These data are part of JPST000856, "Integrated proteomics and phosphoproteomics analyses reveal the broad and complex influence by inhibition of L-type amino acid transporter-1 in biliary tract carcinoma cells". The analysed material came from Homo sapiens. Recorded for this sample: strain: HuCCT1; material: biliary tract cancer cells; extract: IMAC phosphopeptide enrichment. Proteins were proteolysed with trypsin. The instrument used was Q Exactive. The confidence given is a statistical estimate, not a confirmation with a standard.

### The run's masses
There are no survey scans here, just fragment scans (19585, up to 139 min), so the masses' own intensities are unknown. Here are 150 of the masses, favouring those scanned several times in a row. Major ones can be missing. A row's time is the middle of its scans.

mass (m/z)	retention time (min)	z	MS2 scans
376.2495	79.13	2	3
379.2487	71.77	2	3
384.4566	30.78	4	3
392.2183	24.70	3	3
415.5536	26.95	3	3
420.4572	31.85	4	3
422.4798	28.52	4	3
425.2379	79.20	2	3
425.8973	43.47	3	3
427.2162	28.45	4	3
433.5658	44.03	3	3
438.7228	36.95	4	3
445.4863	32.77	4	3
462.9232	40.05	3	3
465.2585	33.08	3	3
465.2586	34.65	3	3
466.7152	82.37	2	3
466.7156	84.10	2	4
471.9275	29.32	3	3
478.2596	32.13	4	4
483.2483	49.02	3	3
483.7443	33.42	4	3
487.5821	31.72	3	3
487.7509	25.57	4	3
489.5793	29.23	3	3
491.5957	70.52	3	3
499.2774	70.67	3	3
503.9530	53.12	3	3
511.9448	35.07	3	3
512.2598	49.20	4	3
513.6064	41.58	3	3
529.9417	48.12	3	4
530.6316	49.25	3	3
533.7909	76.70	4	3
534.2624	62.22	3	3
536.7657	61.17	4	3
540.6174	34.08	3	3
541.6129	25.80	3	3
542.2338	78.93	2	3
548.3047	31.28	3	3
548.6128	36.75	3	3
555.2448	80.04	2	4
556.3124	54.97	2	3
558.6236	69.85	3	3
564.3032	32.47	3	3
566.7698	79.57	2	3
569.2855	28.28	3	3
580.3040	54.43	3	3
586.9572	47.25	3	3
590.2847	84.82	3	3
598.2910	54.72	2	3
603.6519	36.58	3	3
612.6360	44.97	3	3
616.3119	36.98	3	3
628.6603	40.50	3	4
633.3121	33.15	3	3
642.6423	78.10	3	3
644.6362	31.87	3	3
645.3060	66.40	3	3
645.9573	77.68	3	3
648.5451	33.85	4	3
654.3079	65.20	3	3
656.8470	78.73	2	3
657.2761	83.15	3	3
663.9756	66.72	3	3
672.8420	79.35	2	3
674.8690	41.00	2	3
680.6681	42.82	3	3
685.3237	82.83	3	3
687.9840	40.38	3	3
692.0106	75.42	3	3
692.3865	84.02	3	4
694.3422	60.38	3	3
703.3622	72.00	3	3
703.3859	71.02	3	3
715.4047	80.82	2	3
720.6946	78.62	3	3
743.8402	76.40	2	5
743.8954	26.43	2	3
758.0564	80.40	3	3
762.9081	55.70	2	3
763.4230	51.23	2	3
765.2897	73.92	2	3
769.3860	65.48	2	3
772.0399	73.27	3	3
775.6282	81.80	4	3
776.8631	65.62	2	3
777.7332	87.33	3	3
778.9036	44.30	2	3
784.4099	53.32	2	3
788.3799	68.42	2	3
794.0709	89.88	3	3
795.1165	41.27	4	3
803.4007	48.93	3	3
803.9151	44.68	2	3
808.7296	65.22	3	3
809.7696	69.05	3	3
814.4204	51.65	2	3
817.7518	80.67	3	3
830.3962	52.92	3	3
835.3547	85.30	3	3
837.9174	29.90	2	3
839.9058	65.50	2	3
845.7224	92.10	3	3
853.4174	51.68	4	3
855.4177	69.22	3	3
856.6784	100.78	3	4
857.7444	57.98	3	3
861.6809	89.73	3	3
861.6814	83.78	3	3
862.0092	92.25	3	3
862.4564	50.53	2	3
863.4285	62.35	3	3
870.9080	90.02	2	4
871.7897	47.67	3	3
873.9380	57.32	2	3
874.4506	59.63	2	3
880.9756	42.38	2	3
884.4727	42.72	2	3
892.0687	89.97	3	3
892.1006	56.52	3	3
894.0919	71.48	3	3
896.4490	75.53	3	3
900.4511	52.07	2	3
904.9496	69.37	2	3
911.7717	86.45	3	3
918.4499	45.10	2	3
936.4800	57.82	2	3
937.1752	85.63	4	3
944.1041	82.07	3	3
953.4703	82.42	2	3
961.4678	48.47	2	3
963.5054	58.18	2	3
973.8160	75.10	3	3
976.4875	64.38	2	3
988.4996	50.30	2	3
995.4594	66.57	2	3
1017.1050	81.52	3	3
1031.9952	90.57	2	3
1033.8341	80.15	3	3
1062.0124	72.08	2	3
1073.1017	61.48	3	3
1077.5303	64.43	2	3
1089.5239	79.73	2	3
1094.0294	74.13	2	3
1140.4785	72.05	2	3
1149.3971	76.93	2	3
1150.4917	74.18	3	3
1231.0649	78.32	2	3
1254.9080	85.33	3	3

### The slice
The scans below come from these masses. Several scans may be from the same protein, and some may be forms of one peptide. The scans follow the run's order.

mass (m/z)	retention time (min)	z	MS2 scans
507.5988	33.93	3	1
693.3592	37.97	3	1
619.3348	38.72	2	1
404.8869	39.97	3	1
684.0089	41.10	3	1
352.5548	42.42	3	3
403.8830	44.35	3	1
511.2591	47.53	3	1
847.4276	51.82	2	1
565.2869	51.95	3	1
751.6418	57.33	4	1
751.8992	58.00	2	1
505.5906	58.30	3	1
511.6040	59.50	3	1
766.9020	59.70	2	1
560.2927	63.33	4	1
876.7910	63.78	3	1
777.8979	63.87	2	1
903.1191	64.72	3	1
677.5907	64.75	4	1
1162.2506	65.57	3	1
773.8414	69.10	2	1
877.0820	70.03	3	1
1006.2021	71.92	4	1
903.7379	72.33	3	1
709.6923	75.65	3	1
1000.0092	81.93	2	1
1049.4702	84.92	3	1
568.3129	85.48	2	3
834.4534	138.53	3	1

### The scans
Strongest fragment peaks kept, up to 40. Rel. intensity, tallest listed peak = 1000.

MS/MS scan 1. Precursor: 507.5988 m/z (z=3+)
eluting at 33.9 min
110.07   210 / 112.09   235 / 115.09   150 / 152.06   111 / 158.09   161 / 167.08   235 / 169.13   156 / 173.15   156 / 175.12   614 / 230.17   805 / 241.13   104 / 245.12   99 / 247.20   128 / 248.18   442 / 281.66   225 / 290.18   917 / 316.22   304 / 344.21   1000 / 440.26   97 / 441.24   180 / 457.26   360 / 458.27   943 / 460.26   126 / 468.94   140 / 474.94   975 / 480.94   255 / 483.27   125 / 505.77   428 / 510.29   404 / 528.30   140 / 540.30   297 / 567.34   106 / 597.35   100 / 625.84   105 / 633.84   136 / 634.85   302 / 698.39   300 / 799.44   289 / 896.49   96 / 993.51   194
Candidates:
  [+229.1629]-NPS[+79.9663]PTTRPVSR - 90%
From: Cip1-interacting zinc finger protein (CIZ1, Q9ULV3)
Ion assignments:
175.12,y1
458.27,y4
457.26,y8²⁺
344.21,b1
158.09,y1-NH3
245.12,y2-NH3
440.26,y4-H2O
441.24,y4-NH3
597.35,y5-NH3
698.39,y6-NH3
799.44,y7-NH3
896.49,y8-NH3
540.30,y10-H3PO4²⁺
510.29,b3-H3PO4
483.27,b7-H3PO4²⁺
316.22,a1
474.94,prec-H3PO4³⁺
112.09,immonium R-NH3
230.17,cleaved tag

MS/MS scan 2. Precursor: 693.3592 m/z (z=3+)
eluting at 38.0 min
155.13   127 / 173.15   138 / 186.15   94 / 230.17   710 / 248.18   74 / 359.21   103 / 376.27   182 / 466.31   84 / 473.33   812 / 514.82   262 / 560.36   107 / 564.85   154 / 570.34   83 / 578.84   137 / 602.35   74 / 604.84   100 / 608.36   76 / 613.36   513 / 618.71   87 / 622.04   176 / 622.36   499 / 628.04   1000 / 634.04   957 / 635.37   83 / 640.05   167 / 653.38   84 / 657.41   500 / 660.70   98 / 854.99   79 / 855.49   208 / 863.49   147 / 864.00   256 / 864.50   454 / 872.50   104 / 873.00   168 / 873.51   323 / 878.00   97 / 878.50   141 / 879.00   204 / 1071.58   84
Candidates:
  [+229.1629]-ESRK[+229.1629]S[+79.9663]QS[+79.9663]PSPK[+229.1629] - 90%
  [+229.1629]-ES[+79.9663]RK[+229.1629]SQS[+79.9663]PSPK[+229.1629] - 5%
From: Protein SCAF11 (SCAF11, Q99590)
Ion assignments (top candidate):
376.27,y1
473.33,y2
560.36,y3
657.41,y4
359.21,b1
602.35,b3
514.82,b5-H3PO4²⁺
578.84,b6-H3PO4²⁺
660.70,prec-H3PO4³⁺
230.17,cleaved tag

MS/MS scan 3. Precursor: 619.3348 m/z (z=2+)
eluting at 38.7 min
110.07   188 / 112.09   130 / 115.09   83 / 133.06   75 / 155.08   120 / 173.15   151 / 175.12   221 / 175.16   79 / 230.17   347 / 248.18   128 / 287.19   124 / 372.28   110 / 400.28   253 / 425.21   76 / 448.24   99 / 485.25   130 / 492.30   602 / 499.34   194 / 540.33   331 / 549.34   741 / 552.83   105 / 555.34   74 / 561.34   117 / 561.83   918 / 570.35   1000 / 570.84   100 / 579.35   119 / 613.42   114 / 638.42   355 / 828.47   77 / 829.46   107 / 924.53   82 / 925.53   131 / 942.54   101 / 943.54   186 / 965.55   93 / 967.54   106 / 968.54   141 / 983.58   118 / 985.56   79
Candidates:
  [+229.1629]-GLVRPGSS[+79.9663]R - 60%
  [+229.1629]-GLVRPGS[+79.9663]SR - 35%
From: YLP motif-containing protein 1 (YLPM1, P49750)
Ion assignments (top candidate):
175.12,y1
287.19,b1
400.28,b2
499.34,b3
485.25,y5-H3PO4
638.42,b4-NH3
372.28,a2
570.35,prec-H3PO4²⁺
112.09,immonium R-NH3
230.17,cleaved tag

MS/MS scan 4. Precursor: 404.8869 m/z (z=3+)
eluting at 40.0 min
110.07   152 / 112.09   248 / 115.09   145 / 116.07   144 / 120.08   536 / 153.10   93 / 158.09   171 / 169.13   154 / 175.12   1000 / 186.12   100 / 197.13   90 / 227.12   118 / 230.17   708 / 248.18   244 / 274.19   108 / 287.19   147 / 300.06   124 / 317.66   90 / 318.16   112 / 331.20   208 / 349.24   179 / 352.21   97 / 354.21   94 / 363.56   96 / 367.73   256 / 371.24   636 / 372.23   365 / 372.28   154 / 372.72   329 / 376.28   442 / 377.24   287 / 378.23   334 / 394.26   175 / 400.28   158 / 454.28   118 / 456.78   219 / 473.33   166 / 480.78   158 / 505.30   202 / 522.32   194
Candidates:
  [+229.1629]-FQRT[+79.9663]PVR - 99%
From: Rho GTPase-activating protein 11A (ARHGAP11A, Q6P4F7)
Ion assignments:
175.12,y1
274.19,y2
371.24,y3
186.12,y3²⁺
377.24,b1
505.30,b2
331.20,b3²⁺
158.09,y1-NH3
354.21,y3-NH3
454.28,y4-H3PO4
372.72,b4-H3PO4²⁺
349.24,a1
372.23,prec-H3PO4³⁺
169.13,internal-PV-CO
197.13,internal-PV
112.09,immonium R-NH3
120.08,immonium F
230.17,cleaved tag

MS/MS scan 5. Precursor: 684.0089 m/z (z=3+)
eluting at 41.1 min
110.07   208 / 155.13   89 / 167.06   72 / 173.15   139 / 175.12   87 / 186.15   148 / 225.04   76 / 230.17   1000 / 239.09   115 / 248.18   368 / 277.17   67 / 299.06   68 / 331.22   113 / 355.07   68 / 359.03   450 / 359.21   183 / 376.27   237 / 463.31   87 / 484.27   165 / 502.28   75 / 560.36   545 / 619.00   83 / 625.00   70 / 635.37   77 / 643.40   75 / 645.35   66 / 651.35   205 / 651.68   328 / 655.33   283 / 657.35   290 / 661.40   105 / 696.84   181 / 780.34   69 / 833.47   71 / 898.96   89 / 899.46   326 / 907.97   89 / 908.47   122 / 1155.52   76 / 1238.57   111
Candidates:
  [+229.1629]-ESSSC[+57.0215]GK[+229.1629]DT[+79.9663]PSK[+229.1629] - 80%
  [+229.1629]-ES[+79.9663]SSC[+57.0215]GK[+229.1629]DTPSK[+229.1629] - 5%
  [+229.1629]-ESS[+79.9663]SC[+57.0215]GK[+229.1629]DTPSK[+229.1629] - 5%
From: mRNA cap guanine-N(7) methyltransferase (RNMT, O43148)
Ion assignments (top candidate):
376.27,y1
463.31,y2
560.36,y3
359.21,b1
780.34,b5
655.33,b8²⁺
643.40,y4-H3PO4
696.84,b9-H3PO4²⁺
331.22,a1
651.35,prec-H3PO4³⁺
230.17,cleaved tag
651.68,prec-H3PO4³⁺ M+1

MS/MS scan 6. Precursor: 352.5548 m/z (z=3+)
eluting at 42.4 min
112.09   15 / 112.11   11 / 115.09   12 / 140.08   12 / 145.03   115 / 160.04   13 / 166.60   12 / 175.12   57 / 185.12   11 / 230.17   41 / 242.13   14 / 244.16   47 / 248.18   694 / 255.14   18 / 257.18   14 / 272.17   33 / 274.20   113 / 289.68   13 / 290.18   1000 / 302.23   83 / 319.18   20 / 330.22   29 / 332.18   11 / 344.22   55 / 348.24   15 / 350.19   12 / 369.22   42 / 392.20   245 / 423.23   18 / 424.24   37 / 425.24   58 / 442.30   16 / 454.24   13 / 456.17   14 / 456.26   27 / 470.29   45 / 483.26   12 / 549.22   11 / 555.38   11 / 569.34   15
Candidates:
  [+229.1629]-TRLSPPR - 90%
From: RNA-binding protein 14 (RBM14, Q96PK6)
Ion assignments:
175.12,y1
272.17,y2
369.22,y3
185.12,y3²⁺
456.26,y4
569.34,y5
244.16,b2²⁺
344.22,b4²⁺
255.14,y2-NH3
470.29,b2-NH3
112.09,immonium R-NH3
230.17,cleaved tag

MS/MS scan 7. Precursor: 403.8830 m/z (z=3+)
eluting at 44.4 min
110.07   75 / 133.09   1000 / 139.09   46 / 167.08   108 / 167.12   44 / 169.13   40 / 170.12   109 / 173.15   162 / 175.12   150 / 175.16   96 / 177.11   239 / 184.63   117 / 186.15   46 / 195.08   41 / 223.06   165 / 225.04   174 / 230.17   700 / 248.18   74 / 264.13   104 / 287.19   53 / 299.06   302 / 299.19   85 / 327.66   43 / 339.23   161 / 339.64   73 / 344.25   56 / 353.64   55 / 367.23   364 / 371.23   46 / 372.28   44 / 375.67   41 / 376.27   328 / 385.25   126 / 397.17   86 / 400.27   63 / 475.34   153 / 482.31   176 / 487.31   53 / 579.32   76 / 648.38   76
Candidates:
  [+229.1629]-HPPS[+79.9663]PPLR - 99%
From: Platelet endothelial aggregation receptor 1 (PEAR1, Q5VY43)
Ion assignments:
175.12,y1
385.25,y3
482.31,y4
367.23,b1
648.38,y6-H3PO4
339.23,a1
371.23,prec-H3PO4³⁺
110.07,immonium H
230.17,cleaved tag

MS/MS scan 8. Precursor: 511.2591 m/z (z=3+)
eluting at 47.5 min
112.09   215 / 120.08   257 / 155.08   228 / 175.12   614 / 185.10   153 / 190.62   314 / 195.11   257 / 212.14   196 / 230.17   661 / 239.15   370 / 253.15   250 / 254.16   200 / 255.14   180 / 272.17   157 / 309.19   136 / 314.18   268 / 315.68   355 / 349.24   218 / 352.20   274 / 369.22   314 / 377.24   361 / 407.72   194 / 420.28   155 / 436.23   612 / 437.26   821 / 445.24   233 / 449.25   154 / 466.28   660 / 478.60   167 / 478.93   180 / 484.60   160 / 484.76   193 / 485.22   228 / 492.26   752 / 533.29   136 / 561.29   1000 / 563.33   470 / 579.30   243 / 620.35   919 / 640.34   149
Candidates:
  [+229.1629]-FDS[+79.9663]PRGPPPPR - 99%
From: Sentrin-specific protease 3 (SENP3, Q9H4L4)
Ion assignments:
175.12,y1
272.17,y2
369.22,y3
466.28,y4
563.33,y5
620.35,y6
437.26,y8²⁺
377.24,b1
492.26,b2
485.22,b6²⁺
254.16,y2-H2O
255.14,y2-NH3
352.20,y3-NH3
449.25,y4-NH3
561.29,b3-H3PO4
407.72,b5-H3PO4²⁺
436.23,b6-H3PO4²⁺
484.76,b7-H3PO4²⁺
533.29,b8-H3PO4²⁺
349.24,a1
478.60,prec-H3PO4³⁺
155.08,internal-GP
195.11,internal-PP
112.09,immonium R-NH3
120.08,immonium F
230.17,cleaved tag
478.93,prec-H3PO4³⁺ M+1

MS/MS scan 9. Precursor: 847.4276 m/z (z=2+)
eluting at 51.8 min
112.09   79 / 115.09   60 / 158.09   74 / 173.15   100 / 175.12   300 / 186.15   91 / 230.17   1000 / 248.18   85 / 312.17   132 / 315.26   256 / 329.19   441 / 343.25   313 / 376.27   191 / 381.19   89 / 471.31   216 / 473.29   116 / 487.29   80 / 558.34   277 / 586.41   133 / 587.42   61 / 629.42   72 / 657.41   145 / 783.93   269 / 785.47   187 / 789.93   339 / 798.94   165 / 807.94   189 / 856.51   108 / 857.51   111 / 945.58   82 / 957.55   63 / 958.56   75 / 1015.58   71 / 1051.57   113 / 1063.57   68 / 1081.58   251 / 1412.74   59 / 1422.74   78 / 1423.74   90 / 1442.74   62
Candidates:
  [+229.1629]-LQSVQATGPSS[+79.9663]PGR - 90%
  [+229.1629]-LQSVQATGPS[+79.9663]SPGR - 10%
From: Isoform 2 of Colorectal mutant cancer protein (MCC, P23508-2) (or a close relative)
Ion assignments (top candidate):
175.12,y1
329.19,y3
343.25,b1
471.31,b2
558.34,b3
657.41,b4
785.47,b5
856.51,b6
957.55,b7
158.09,y1-NH3
312.17,y3-NH3
315.26,a1
629.42,a4
112.09,immonium R-NH3
230.17,cleaved tag
857.51,b6 M+1
958.56,b7 M+1

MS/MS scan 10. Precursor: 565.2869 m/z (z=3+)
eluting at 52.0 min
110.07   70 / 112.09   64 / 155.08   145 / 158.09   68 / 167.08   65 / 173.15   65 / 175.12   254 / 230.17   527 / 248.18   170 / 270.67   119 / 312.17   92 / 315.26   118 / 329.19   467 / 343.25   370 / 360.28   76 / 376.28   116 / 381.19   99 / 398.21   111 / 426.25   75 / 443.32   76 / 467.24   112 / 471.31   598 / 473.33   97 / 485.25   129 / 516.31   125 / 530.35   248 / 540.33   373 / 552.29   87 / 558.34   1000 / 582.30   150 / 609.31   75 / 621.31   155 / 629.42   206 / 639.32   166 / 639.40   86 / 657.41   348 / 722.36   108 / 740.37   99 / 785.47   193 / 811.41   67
The same neutral mass as scan 9, in a different charge state and at about the same time. Shared peaks include that scan's b1, b2, b3, b4, b5, y1 and y3.
Candidates:
  [+229.1629]-LQSVQATGPSS[+79.9663]PGR - 95%
From: Isoform 2 of Colorectal mutant cancer protein (MCC, P23508-2) (or a close relative)
Ion assignments:
175.12,y1
329.19,y3
343.25,b1
471.31,b2
558.34,b3
657.41,b4
785.47,b5
158.09,y1-NH3
312.17,y3-NH3
398.21,y4-H3PO4
485.25,y5-H3PO4
582.30,y6-H3PO4
639.32,y7-H3PO4
740.37,y8-H3PO4
811.41,y9-H3PO4
540.33,b3-H2O
639.40,b4-H2O
315.26,a1
443.32,a2
530.35,a3
629.42,a4
155.08,internal-GP
112.09,immonium R-NH3
230.17,cleaved tag

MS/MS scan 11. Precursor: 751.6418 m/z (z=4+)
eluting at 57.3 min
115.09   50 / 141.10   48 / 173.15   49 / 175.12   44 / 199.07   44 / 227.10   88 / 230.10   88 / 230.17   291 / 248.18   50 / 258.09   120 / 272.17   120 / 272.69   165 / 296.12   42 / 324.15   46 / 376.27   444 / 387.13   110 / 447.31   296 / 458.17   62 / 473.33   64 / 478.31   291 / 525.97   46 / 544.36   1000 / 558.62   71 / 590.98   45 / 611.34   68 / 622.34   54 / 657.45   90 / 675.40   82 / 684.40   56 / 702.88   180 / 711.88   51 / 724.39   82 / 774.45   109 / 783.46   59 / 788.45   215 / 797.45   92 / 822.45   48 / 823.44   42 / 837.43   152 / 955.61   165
Candidates:
  [+229.1629]-EK[+229.1629]RT[+79.9663]PAPEPEPC[+57.0215]EASELPAK[+229.1629] - 90%
From: Cip1-interacting zinc finger protein (CIZ1, Q9ULV3)
Ion assignments:
376.27,y1
447.31,y2
544.36,y3
272.69,y3²⁺
657.45,y4
611.34,b6²⁺
724.39,b8²⁺
837.43,b10²⁺
558.62,b10³⁺
590.98,b11³⁺
955.61,b4-H3PO4
478.31,b4-H3PO4²⁺
675.40,b8-H3PO4²⁺
788.45,b10-H3PO4²⁺
227.10,internal-PE
230.10,internal-PC[+57.0215]-CO
258.09,internal-PC[+57.0215]
324.15,internal-PEP
387.13,internal-EPC[+57.0215]
458.17,internal-PC[+57.0215]EA
230.17,cleaved tag

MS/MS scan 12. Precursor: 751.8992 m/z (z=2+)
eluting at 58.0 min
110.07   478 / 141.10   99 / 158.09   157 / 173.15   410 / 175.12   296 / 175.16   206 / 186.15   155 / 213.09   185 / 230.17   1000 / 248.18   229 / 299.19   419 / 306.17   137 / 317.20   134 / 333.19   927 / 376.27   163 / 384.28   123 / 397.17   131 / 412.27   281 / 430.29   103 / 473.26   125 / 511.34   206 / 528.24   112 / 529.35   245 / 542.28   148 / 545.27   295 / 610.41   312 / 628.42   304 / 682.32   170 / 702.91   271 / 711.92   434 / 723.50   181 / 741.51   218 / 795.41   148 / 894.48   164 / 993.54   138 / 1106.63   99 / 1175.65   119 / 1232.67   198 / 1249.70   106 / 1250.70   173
Candidates:
  [+229.1629]-S[+79.9663]IVVIHPDTGR - 99%
From: Periplakin (PPL, O60437)
Ion assignments:
175.12,y1
333.19,y3
545.27,y5
682.32,y6
795.41,y7
894.48,y8
993.54,y9
1106.63,y10
397.17,b1
158.09,y1-NH3
528.24,y5-NH3
412.27,b2-H3PO4
511.34,b3-H3PO4
610.41,b4-H3PO4
723.50,b5-H3PO4
702.91,prec-H3PO4²⁺
213.09,internal-PD
110.07,immonium H
230.17,cleaved tag

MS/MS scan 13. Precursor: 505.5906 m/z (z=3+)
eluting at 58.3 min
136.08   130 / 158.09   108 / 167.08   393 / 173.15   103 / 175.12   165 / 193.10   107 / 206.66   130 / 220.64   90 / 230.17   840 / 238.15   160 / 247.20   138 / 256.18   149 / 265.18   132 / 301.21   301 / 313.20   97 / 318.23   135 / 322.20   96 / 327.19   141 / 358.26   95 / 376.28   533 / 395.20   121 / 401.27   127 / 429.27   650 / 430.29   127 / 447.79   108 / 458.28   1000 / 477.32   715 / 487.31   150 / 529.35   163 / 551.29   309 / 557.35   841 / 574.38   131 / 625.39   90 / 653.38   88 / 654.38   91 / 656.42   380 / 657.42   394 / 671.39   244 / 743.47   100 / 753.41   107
Candidates:
  [+229.1629]-AQPSAS[+79.9663]LGVGYR - 70%
  [+229.1629]-AQPS[+79.9663]ASLGVGYR - 25%
From: RNA-binding protein 14 (RBM14, Q96PK6)
Ion assignments (top candidate):
175.12,y1
395.20,y3
551.29,y5
301.21,b1
429.27,b2
158.09,y1-NH3
753.41,b6-H3PO4
401.27,a2
136.08,immonium Y
230.17,cleaved tag

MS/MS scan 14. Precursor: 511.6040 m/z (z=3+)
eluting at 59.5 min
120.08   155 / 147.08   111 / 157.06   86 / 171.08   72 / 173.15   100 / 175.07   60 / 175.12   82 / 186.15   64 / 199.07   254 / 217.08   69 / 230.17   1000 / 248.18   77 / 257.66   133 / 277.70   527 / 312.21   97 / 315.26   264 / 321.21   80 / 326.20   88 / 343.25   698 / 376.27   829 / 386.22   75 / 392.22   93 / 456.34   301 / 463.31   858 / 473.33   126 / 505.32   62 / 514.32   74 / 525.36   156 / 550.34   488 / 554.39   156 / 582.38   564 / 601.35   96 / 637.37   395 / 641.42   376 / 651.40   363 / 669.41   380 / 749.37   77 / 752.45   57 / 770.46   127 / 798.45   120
Candidates:
  [+229.1629]-LLS[+79.9663]GSESSSK[+229.1629] - 95%
From: Protein FAM133B (FAM133B, Q5BKY9)
Ion assignments:
376.27,y1
463.31,y2
550.34,y3
637.37,y4
343.25,b1
456.34,b2
525.36,b3-H3PO4
582.38,b4-H3PO4
669.41,b5-H3PO4
749.37,b5-H2O
798.45,b6-H3PO4
315.26,a1
147.08,internal-SS-CO
157.06,internal-SS-H2O
175.07,internal-SS
199.07,internal-SE-H2O
217.08,internal-SE
230.17,cleaved tag

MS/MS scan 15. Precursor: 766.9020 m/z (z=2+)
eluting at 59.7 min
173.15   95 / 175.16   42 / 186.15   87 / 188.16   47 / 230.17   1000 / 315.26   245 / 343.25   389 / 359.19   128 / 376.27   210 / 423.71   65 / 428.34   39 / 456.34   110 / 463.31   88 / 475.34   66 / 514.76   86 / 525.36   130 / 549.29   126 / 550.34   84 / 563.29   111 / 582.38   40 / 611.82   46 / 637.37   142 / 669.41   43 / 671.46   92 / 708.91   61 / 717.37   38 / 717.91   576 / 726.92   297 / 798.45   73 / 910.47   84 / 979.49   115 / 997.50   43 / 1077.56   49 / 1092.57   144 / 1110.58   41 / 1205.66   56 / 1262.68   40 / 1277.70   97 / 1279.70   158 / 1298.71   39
The same neutral mass as scan 14, in a different charge state and at about the same time. The peaks in common include scan 14's b1, b2, y1, y2, y3 and y4.
Candidates:
  [+229.1629]-LLS[+79.9663]GSESSSK[+229.1629] - 98%
From: Protein FAM133B (FAM133B, Q5BKY9)
Ion assignments:
376.27,y1
463.31,y2
550.34,y3
637.37,y4
910.47,y7
343.25,b1
456.34,b2
979.49,y8-H3PO4
1092.57,y9-H3PO4
525.36,b3-H3PO4
582.38,b4-H3PO4
669.41,b5-H3PO4
798.45,b6-H3PO4
315.26,a1
428.34,a2
717.91,prec-H3PO4²⁺
230.17,cleaved tag

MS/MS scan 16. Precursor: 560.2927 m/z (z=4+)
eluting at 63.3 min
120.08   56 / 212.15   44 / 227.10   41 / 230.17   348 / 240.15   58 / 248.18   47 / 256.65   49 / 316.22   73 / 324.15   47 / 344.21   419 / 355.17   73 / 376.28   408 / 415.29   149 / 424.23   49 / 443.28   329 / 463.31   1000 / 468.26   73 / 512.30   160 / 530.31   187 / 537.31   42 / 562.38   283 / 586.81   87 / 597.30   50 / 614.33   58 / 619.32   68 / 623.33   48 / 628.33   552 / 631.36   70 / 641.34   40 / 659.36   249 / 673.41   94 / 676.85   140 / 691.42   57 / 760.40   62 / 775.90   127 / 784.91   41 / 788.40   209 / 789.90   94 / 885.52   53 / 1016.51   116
Candidates:
  [+229.1629]-NVSEELDRT[+79.9663]PPEVSK[+229.1629] - 99%
From: Splicing factor 3B subunit 3 (SF3B3, Q15393)
Ion assignments:
376.28,y1
463.31,y2
562.38,y3
691.42,y4
885.52,y6
344.21,b1
443.28,b2
530.31,b3
659.36,b4
788.40,b5
1016.51,b7
586.81,b8²⁺
673.41,y4-H2O
512.30,b3-H2O
641.34,b4-H2O
628.33,b9-H3PO4²⁺
676.85,b10-H3PO4²⁺
789.90,b12-H3PO4²⁺
316.22,a1
415.29,a2
631.36,a4
760.40,a5
227.10,internal-PE
324.15,internal-PPE
230.17,cleaved tag

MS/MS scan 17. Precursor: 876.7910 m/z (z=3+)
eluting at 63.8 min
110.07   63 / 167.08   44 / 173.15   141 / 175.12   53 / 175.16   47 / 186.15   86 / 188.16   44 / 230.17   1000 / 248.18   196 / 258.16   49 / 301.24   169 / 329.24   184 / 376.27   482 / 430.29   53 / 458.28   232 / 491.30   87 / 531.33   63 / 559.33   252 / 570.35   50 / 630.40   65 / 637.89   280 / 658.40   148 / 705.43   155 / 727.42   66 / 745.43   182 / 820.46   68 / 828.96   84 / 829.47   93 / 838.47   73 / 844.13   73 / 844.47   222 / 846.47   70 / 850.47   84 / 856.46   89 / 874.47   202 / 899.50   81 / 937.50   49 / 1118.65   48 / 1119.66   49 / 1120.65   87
Candidates:
  [+229.1629]-VETVSQ[+0.9840]PS[+79.9663]ESPK[+229.1629]DTIDK[+229.1629] - 75%
  [+229.1629]-VETVSQPSES[+79.9663]PK[+229.1629]DTIDK[+229.1629] picked at isotope +1 - 10%
From: Protein SCAF11 (SCAF11, Q99590)
Ion assignments (top candidate):
376.27,y1
491.30,y2
705.43,y4
820.46,y5
637.89,y7²⁺
329.24,b1
458.28,b2
559.33,b3
658.40,b4
745.43,b5
874.47,b6
828.96,y11-H3PO4²⁺
727.42,b5-H2O
856.46,b6-H2O
301.24,a1
430.29,a2
531.33,a3
630.40,a4
846.47,a6
844.13,prec-H3PO4³⁺
570.35,internal-PK[+229.1629]D
899.50,internal-PK[+229.1629]DTID
230.17,cleaved tag
829.47,y11-H3PO4²⁺ M+1

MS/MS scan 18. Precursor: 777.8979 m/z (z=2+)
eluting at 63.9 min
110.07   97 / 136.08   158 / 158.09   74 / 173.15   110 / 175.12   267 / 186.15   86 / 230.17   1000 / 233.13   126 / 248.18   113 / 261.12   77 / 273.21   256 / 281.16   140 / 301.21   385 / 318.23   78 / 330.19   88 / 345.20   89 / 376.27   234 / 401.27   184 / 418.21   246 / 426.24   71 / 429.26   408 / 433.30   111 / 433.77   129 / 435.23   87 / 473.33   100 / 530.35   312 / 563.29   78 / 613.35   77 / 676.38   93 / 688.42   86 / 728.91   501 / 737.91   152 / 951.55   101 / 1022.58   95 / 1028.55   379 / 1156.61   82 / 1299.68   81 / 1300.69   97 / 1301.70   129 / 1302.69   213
Candidates:
  [+229.1629]-AQPSVS[+79.9663]LGAPYR - 95%
From: RNA-binding protein 14 (RBM14, Q96PK6)
Ion assignments:
175.12,y1
435.23,y3
563.29,y5
676.38,y6
301.21,b1
429.26,b2
613.35,b4
158.09,y1-NH3
418.21,y3-NH3
1028.55,y10-H3PO4
1156.61,y11-H3PO4
951.55,b8-H3PO4
1022.58,b9-H3PO4
273.21,a1
401.27,a2
728.91,prec-H3PO4²⁺
233.13,internal-PY-CO
261.12,internal-PY
136.08,immonium Y
230.17,cleaved tag

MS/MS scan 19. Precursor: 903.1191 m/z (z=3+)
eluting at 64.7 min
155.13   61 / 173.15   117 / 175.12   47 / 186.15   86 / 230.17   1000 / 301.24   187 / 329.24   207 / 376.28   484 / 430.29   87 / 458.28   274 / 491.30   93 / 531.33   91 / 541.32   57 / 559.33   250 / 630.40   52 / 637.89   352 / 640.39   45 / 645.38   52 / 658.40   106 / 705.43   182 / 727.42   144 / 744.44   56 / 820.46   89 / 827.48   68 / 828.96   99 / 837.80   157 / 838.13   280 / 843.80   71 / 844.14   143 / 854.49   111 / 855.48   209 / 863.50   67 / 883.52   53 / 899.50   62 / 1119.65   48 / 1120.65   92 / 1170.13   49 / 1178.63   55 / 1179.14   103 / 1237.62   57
Candidates:
  [+229.1629]-VETVS[+79.9663]QPSES[+79.9663]PK[+229.1629]DTIDK[+229.1629] - 75%
  [+229.1629]-VETVS[+79.9663]QPS[+79.9663]ESPK[+229.1629]DTIDK[+229.1629] - 20%
From: Protein SCAF11 (SCAF11, Q99590)
Ion assignments (top candidate):
376.28,y1
491.30,y2
705.43,y4
820.46,y5
637.89,y7²⁺
329.24,b1
458.28,b2
559.33,b3
658.40,b4
828.96,y11-H3PO4²⁺
541.32,b3-H2O
640.39,b4-H2O
727.42,b5-H3PO4
855.48,b6-H3PO4
301.24,a1
430.29,a2
531.33,a3
630.40,a4
899.50,internal-PK[+229.1629]DTID
230.17,cleaved tag

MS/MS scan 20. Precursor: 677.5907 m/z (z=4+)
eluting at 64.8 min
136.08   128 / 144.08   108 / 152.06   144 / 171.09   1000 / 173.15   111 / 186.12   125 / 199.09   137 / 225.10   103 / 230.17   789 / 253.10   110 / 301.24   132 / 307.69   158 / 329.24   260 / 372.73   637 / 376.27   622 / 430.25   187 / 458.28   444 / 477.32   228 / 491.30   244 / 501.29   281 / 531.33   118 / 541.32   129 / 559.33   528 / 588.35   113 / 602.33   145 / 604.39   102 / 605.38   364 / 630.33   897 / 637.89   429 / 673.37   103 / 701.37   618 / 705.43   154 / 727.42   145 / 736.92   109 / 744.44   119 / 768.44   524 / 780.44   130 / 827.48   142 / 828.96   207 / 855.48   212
Candidates:
  [+229.1629]-VETVS[+79.9663]QPSES[+79.9663]PK[+229.1629]DTIDK[+229.1629] - 90%
  [+229.1629]-VETVS[+79.9663]QPS[+79.9663]ESPK[+229.1629]DTIDK[+229.1629] - 5%
From: Protein SCAF11 (SCAF11, Q99590)
Ion assignments (top candidate):
376.27,y1
491.30,y2
604.39,y3
705.43,y4
637.89,y7²⁺
329.24,b1
458.28,b2
559.33,b3
736.92,y9-H3PO4²⁺
780.44,y10-H3PO4²⁺
828.96,y11-H3PO4²⁺
541.32,b3-H2O
727.42,b5-H3PO4
855.48,b6-H3PO4
301.24,a1
531.33,a3
230.17,cleaved tag

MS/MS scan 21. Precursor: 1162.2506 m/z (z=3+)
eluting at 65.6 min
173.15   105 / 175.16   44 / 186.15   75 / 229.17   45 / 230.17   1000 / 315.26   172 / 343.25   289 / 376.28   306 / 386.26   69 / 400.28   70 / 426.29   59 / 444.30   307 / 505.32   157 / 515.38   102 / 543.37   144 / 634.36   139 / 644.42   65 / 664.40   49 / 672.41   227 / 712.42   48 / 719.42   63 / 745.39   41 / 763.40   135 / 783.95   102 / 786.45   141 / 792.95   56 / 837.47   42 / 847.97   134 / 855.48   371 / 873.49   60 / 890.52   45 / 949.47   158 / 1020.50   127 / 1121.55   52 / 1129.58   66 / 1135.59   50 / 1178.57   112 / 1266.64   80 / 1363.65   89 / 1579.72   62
Candidates:
  [+229.1629]-LTVENS[+79.9663]PK[+229.1629]QEAGISEGQGTAGEEEEK[+229.1629] - 98%
From: Density-regulated protein (DENR, O43583)
Ion assignments:
376.28,y1
505.32,y2
634.36,y3
763.40,y4
949.47,y6
1020.50,y7
1121.55,y8
1178.57,y9
1363.65,y11
1579.72,y13
1266.64,y20²⁺
343.25,b1
444.30,b2
543.37,b3
672.41,b4
786.45,b5
745.39,y4-H2O
426.29,b2-H2O
855.48,b6-H3PO4
719.42,b9-H3PO4²⁺
783.95,b10-H3PO4²⁺
847.97,b12-H3PO4²⁺
315.26,a1
515.38,a3
644.42,a4
1129.58,prec-H3PO4³⁺
712.42,internal-PK[+229.1629]QE
230.17,cleaved tag

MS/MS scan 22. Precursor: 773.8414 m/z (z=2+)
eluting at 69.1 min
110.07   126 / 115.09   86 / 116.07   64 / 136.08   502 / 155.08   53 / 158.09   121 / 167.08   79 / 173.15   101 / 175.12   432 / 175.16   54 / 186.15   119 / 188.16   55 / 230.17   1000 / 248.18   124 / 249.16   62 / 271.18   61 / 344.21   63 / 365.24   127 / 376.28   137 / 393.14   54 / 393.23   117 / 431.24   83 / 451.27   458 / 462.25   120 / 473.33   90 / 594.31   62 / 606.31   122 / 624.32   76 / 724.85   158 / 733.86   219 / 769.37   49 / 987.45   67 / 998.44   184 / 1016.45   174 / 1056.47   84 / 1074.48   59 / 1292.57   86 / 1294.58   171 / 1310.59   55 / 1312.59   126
Candidates:
  [+229.1629]-YS[+79.9663]GSYNDYLR - 95%
From: RNA-binding protein 14 (RBM14, Q96PK6)
Ion assignments:
175.12,y1
451.27,y3
987.45,y8
393.23,b1
158.09,y1-NH3
271.18,y2-NH3
1056.47,y9-H3PO4
462.25,b2-H3PO4
606.31,b4-H3PO4
769.37,b5-H3PO4
998.44,b7-H3PO4
365.24,a1
724.85,prec-H3PO4²⁺
393.14,internal-YND
136.08,immonium Y
230.17,cleaved tag

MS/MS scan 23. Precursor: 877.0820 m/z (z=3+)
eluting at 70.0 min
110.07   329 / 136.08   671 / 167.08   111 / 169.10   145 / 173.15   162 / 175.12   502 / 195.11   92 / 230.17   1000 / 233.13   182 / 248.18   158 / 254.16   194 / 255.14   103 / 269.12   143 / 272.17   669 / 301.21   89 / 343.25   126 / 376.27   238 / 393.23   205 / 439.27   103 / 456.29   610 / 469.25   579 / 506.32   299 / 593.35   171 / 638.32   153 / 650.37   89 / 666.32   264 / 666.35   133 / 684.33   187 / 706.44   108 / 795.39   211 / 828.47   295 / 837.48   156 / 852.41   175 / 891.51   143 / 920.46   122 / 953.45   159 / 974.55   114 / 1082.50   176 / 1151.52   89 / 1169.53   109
Candidates:
  [+229.1629]-YLC[+57.0215]EGTESPYQT[+79.9663]GQLHPAIR - 90%
  [+229.1629]-YLC[+57.0215]EGTESPY[+79.9663]QTGQLHPAIR - 10%
From: Receptor-type tyrosine-protein phosphatase kappa (PTPRK, Q15262)
Ion assignments (top candidate):
175.12,y1
456.29,y4
593.35,y5
706.44,y6
891.51,y8
393.23,b1
506.32,b2
666.35,b3
795.39,b4
852.41,b5
953.45,b6
1082.50,b7
1169.53,b8
439.27,y4-NH3
974.55,y9-H3PO4
1151.52,b8-H2O
169.10,internal-PA
110.07,immonium H
136.08,immonium Y
230.17,cleaved tag

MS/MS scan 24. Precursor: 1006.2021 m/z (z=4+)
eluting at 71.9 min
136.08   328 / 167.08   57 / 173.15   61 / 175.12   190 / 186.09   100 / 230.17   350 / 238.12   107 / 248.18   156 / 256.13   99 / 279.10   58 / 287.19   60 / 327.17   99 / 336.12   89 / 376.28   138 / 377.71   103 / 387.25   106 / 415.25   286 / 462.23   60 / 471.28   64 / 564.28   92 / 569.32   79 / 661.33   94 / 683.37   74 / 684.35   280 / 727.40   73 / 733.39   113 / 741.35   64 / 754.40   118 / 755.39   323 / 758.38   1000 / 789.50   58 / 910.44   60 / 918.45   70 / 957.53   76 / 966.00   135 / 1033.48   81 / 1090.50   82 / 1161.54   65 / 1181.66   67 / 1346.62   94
Candidates:
  [+229.1629]-GQPGN[+0.9840]AYDGAGQPSAAYLSM[+15.9949]S[+79.9663]QGAVANANSTPPPYER picked at isotope +1 - 90%
From: RNA-binding protein 14 (RBM14, Q96PK6)
Ion assignments:
175.12,y1
564.28,y4
661.33,y5
758.38,y6
287.19,b1
415.25,b2
569.32,b4
684.35,b5
755.39,b6
918.45,b7
1033.48,b8
1090.50,b9
1161.54,b10
1346.62,b12
741.35,y6-NH3
387.25,a2
727.40,a6
186.09,internal-GQ
238.12,internal-PSA-H2O
256.13,internal-PSA
279.10,internal-YD
327.17,internal-PSAA
336.12,internal-YDG
136.08,immonium Y
230.17,cleaved tag

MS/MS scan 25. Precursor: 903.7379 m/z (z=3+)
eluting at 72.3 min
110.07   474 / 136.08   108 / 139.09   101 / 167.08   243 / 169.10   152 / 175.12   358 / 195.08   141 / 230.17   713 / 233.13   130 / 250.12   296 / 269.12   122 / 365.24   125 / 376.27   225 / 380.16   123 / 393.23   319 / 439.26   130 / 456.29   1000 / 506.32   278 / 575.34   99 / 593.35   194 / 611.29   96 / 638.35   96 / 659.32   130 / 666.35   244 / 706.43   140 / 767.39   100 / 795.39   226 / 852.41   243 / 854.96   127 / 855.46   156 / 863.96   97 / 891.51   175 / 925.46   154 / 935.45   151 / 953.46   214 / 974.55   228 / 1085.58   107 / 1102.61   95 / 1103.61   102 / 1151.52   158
Against scan 23, this peptide measures about 79.97 Da heavier. The peaks in common include scan 23's b4, b5, b6, y1, y4, y5, y6 and y8.
Candidates:
  [+229.1629]-YLC[+57.0215]EGTES[+79.9663]PYQT[+79.9663]GQLHPAIR - 85%
  [+229.1629]-YLC[+57.0215]EGTES[+79.9663]PY[+79.9663]QTGQLHPAIR - 10%
From: Receptor-type tyrosine-protein phosphatase kappa (PTPRK, Q15262)
Ion assignments (top candidate):
175.12,y1
456.29,y4
593.35,y5
706.43,y6
891.51,y8
393.23,b1
506.32,b2
666.35,b3
795.39,b4
852.41,b5
953.46,b6
439.26,y4-NH3
974.55,y9-H3PO4
1102.61,y10-H3PO4
935.45,b6-H2O
1151.52,b8-H3PO4
365.24,a1
638.35,a3
767.39,a4
925.46,a6
169.10,internal-PA
110.07,immonium H
136.08,immonium Y
230.17,cleaved tag
1103.61,y10-H3PO4 M+1

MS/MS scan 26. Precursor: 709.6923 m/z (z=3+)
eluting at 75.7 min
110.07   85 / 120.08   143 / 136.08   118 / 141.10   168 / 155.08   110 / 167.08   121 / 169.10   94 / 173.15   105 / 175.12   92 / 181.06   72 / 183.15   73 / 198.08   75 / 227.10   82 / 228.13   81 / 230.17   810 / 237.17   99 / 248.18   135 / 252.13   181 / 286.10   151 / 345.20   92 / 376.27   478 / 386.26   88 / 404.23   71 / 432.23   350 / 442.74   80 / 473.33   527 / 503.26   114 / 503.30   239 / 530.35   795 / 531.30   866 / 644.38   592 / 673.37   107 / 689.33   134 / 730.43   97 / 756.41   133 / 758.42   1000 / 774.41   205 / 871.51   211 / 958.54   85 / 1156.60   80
Candidates:
  [+229.1629]-DSVINLSES[+79.9663]VEDGPK[+229.1629] - 90%
  [+229.1629]-DSVINLS[+79.9663]ESVEDGPK[+229.1629] - 10%
From: Alpha-mannosidase 2 (MAN2A1, Q16706)
Ion assignments (top candidate):
376.27,y1
473.33,y2
237.17,y2²⁺
530.35,y3
774.41,y5
345.20,b1
432.23,b2
531.30,b3
644.38,b4
758.42,b5
871.51,b6
958.54,b7
756.41,y5-H2O
1156.60,b9-H3PO4
404.23,a2
503.30,a3
730.43,a5
155.08,internal-GP
228.13,internal-IN
230.17,cleaved tag

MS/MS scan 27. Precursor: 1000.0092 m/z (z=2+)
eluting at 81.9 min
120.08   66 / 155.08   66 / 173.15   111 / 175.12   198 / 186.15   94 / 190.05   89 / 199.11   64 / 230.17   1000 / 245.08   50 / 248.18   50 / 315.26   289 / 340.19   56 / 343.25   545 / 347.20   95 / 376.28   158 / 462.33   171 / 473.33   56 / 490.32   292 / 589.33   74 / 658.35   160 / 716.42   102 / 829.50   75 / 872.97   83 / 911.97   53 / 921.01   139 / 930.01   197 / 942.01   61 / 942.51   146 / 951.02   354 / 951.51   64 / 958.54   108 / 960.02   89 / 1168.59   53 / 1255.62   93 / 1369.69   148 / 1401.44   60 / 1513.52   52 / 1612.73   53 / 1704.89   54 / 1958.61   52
Candidates:
  [+229.1629]-LFPELEERS[+79.9663]LETAR - 98%
From: Pecanex-like protein 3 (PCNX3, Q9H6A9)
Ion assignments:
175.12,y1
347.20,y3
589.33,y5
343.25,b1
490.32,b2
716.42,b4
829.50,b5
958.54,b6
658.35,y6-H3PO4
315.26,a1
462.33,a2
951.02,prec-H3PO4²⁺
340.19,internal-PEL
120.08,immonium F
230.17,cleaved tag

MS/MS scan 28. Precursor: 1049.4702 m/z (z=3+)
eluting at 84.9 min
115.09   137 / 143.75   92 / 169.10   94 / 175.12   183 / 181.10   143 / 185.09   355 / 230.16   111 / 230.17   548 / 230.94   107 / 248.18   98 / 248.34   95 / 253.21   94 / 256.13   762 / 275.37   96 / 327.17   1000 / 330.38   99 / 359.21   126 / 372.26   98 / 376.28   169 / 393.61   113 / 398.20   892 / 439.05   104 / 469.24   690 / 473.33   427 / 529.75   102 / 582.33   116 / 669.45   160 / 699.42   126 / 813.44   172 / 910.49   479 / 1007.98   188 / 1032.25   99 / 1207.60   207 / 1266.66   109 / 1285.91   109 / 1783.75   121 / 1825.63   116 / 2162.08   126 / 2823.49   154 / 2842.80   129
Candidates:
  [+42.0106]-AAAAAALSGAGT[+79.9663]PPAGGGAGGGGAGGGGS[+79.9663]PPGGWAVAR - 70%
  [+42.0106]-AAAAAALS[+79.9663]GAGTPPAGGGAGGGGAGGGGS[+79.9663]PPGGWAVAR - 15%
From: Forkhead box protein K2 (FOXK2, Q01167)
Ion assignments (top candidate):
175.12,y1
813.44,y8
910.49,y9
185.09,b2
256.13,b3
327.17,b4
398.20,b5
469.24,b6
582.33,b7
1207.60,y14-H3PO4
169.10,internal-PA

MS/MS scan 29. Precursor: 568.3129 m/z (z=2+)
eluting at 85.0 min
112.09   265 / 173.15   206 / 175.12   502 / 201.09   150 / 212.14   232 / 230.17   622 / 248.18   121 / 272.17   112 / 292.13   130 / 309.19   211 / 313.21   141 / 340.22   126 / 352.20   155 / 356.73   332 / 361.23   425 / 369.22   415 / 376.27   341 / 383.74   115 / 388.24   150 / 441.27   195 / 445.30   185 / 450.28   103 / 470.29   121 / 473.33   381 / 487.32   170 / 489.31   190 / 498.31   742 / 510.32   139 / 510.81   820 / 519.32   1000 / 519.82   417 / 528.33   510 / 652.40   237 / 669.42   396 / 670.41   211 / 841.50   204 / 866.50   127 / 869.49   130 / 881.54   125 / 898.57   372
Compared with scan 6, the neutral mass is about 79.97 Da heavier. The peaks in common include scan 6's y1, y2 and y3.
Candidates:
  [+229.1629]-TRLS[+79.9663]PPR - 99%
From: RNA-binding protein 14 (RBM14, Q96PK6)
Ion assignments:
175.12,y1
272.17,y2
369.22,y3
487.32,b2
352.20,y3-NH3
470.29,b2-NH3
669.42,b4-H3PO4
383.74,b5-H3PO4²⁺
519.32,prec-H3PO4²⁺
112.09,immonium R-NH3
230.17,cleaved tag

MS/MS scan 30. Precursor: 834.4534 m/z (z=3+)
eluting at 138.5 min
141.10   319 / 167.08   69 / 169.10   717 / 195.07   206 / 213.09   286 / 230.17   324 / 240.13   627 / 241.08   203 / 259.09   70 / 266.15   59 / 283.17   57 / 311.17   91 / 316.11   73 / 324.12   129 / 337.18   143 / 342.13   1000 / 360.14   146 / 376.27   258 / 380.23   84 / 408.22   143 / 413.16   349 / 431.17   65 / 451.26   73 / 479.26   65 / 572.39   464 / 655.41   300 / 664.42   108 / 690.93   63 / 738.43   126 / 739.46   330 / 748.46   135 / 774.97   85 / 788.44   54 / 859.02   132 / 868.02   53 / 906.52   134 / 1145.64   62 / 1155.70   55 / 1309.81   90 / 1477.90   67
Candidates: no confident match

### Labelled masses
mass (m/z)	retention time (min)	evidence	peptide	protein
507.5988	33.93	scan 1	[+229.1629]-NPS[+79.9663]PTTRPVSR	CIZ1
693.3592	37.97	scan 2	[+229.1629]-ESRK[+229.1629]S[+79.9663]QS[+79.9663]PSPK[+229.1629] (site uncertain)	SCAF11
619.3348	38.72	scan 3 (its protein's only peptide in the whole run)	[+229.1629]-GLVRPGSS[+79.9663]R (site uncertain)	YLPM1 (rests on one peptide)
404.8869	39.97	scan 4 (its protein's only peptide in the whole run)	[+229.1629]-FQRT[+79.9663]PVR	ARHGAP11A (rests on one peptide)
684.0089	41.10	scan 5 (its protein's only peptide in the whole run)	[+229.1629]-ESSSC[+57.0215]GK[+229.1629]DT[+79.9663]PSK[+229.1629] (site uncertain)	RNMT (rests on one peptide)
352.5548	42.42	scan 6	[+229.1629]-TRLSPPR	RBM14
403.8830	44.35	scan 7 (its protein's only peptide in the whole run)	[+229.1629]-HPPS[+79.9663]PPLR	PEAR1 (rests on one peptide)
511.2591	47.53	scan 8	[+229.1629]-FDS[+79.9663]PRGPPPPR	SENP3
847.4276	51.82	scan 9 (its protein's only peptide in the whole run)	[+229.1629]-LQSVQATGPSS[+79.9663]PGR (site uncertain)	MCC (or a close relative) (rests on one peptide)
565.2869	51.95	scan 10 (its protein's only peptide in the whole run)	[+229.1629]-LQSVQATGPSS[+79.9663]PGR	MCC (or a close relative) (rests on one peptide)
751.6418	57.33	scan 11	[+229.1629]-EK[+229.1629]RT[+79.9663]PAPEPEPC[+57.0215]EASELPAK[+229.1629]	CIZ1
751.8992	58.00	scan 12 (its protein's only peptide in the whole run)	[+229.1629]-S[+79.9663]IVVIHPDTGR	PPL (rests on one peptide)
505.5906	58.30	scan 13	[+229.1629]-AQPSAS[+79.9663]LGVGYR (site uncertain)	RBM14
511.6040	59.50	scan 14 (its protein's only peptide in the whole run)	[+229.1629]-LLS[+79.9663]GSESSSK[+229.1629]	FAM133B (rests on one peptide)
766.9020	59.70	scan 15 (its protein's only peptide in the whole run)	[+229.1629]-LLS[+79.9663]GSESSSK[+229.1629]	FAM133B (rests on one peptide)
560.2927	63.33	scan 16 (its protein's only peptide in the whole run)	[+229.1629]-NVSEELDRT[+79.9663]PPEVSK[+229.1629]	SF3B3 (rests on one peptide)
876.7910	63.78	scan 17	[+229.1629]-VETVSQ[+0.9840]PS[+79.9663]ESPK[+229.1629]DTIDK[+229.1629] (modification uncertain)	SCAF11
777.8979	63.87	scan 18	[+229.1629]-AQPSVS[+79.9663]LGAPYR	RBM14
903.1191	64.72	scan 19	[+229.1629]-VETVS[+79.9663]QPSES[+79.9663]PK[+229.1629]DTIDK[+229.1629] (site uncertain)	SCAF11
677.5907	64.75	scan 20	[+229.1629]-VETVS[+79.9663]QPSES[+79.9663]PK[+229.1629]DTIDK[+229.1629] (site uncertain)	SCAF11
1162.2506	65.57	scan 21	[+229.1629]-LTVENS[+79.9663]PK[+229.1629]QEAGISEGQGTAGEEEEK[+229.1629]	DENR
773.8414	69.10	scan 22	[+229.1629]-YS[+79.9663]GSYNDYLR	RBM14
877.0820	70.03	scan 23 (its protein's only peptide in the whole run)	[+229.1629]-YLC[+57.0215]EGTESPYQT[+79.9663]GQLHPAIR (site uncertain)	PTPRK (rests on one peptide)
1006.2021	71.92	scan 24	[+229.1629]-GQPGN[+0.9840]AYDGAGQPSAAYLSM[+15.9949]S[+79.9663]QGAVANANSTPPPYER picked at isotope +1	RBM14
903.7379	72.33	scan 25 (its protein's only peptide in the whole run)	[+229.1629]-YLC[+57.0215]EGTES[+79.9663]PYQT[+79.9663]GQLHPAIR (site uncertain)	PTPRK (rests on one peptide)
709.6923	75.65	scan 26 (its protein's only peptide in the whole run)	[+229.1629]-DSVINLSES[+79.9663]VEDGPK[+229.1629] (site uncertain)	MAN2A1 (rests on one peptide)
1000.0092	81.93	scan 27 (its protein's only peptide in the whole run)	[+229.1629]-LFPELEERS[+79.9663]LETAR	PCNX3 (rests on one peptide)
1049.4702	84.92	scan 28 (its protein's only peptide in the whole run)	[+42.0106]-AAAAAALSGAGT[+79.9663]PPAGGGAGGGGAGGGGS[+79.9663]PPGGWAVAR (site uncertain)	FOXK2 (rests on one peptide)
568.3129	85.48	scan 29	[+229.1629]-TRLS[+79.9663]PPR	RBM14
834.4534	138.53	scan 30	not assigned	-

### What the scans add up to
- Scans 1 and 11: 2 peptides of Cip1-interacting zinc finger protein (CIZ1, Q9ULV3). These scans cover residues 241-260 and 836-846 of its 898 residues.
- Scans 2, 17, 19 and 20: 2 peptides of Protein SCAF11 (SCAF11, Q99590). These scans cover residues 767-783 and 826-836 of its 1463 residues.
- Scans 6, 13, 18, 22, 24 and 29: 5 peptides of RNA-binding protein 14 (RBM14, Q96PK6). These scans cover residues 251-262, 275-286, 542-585 and 648-657 of its 669 residues.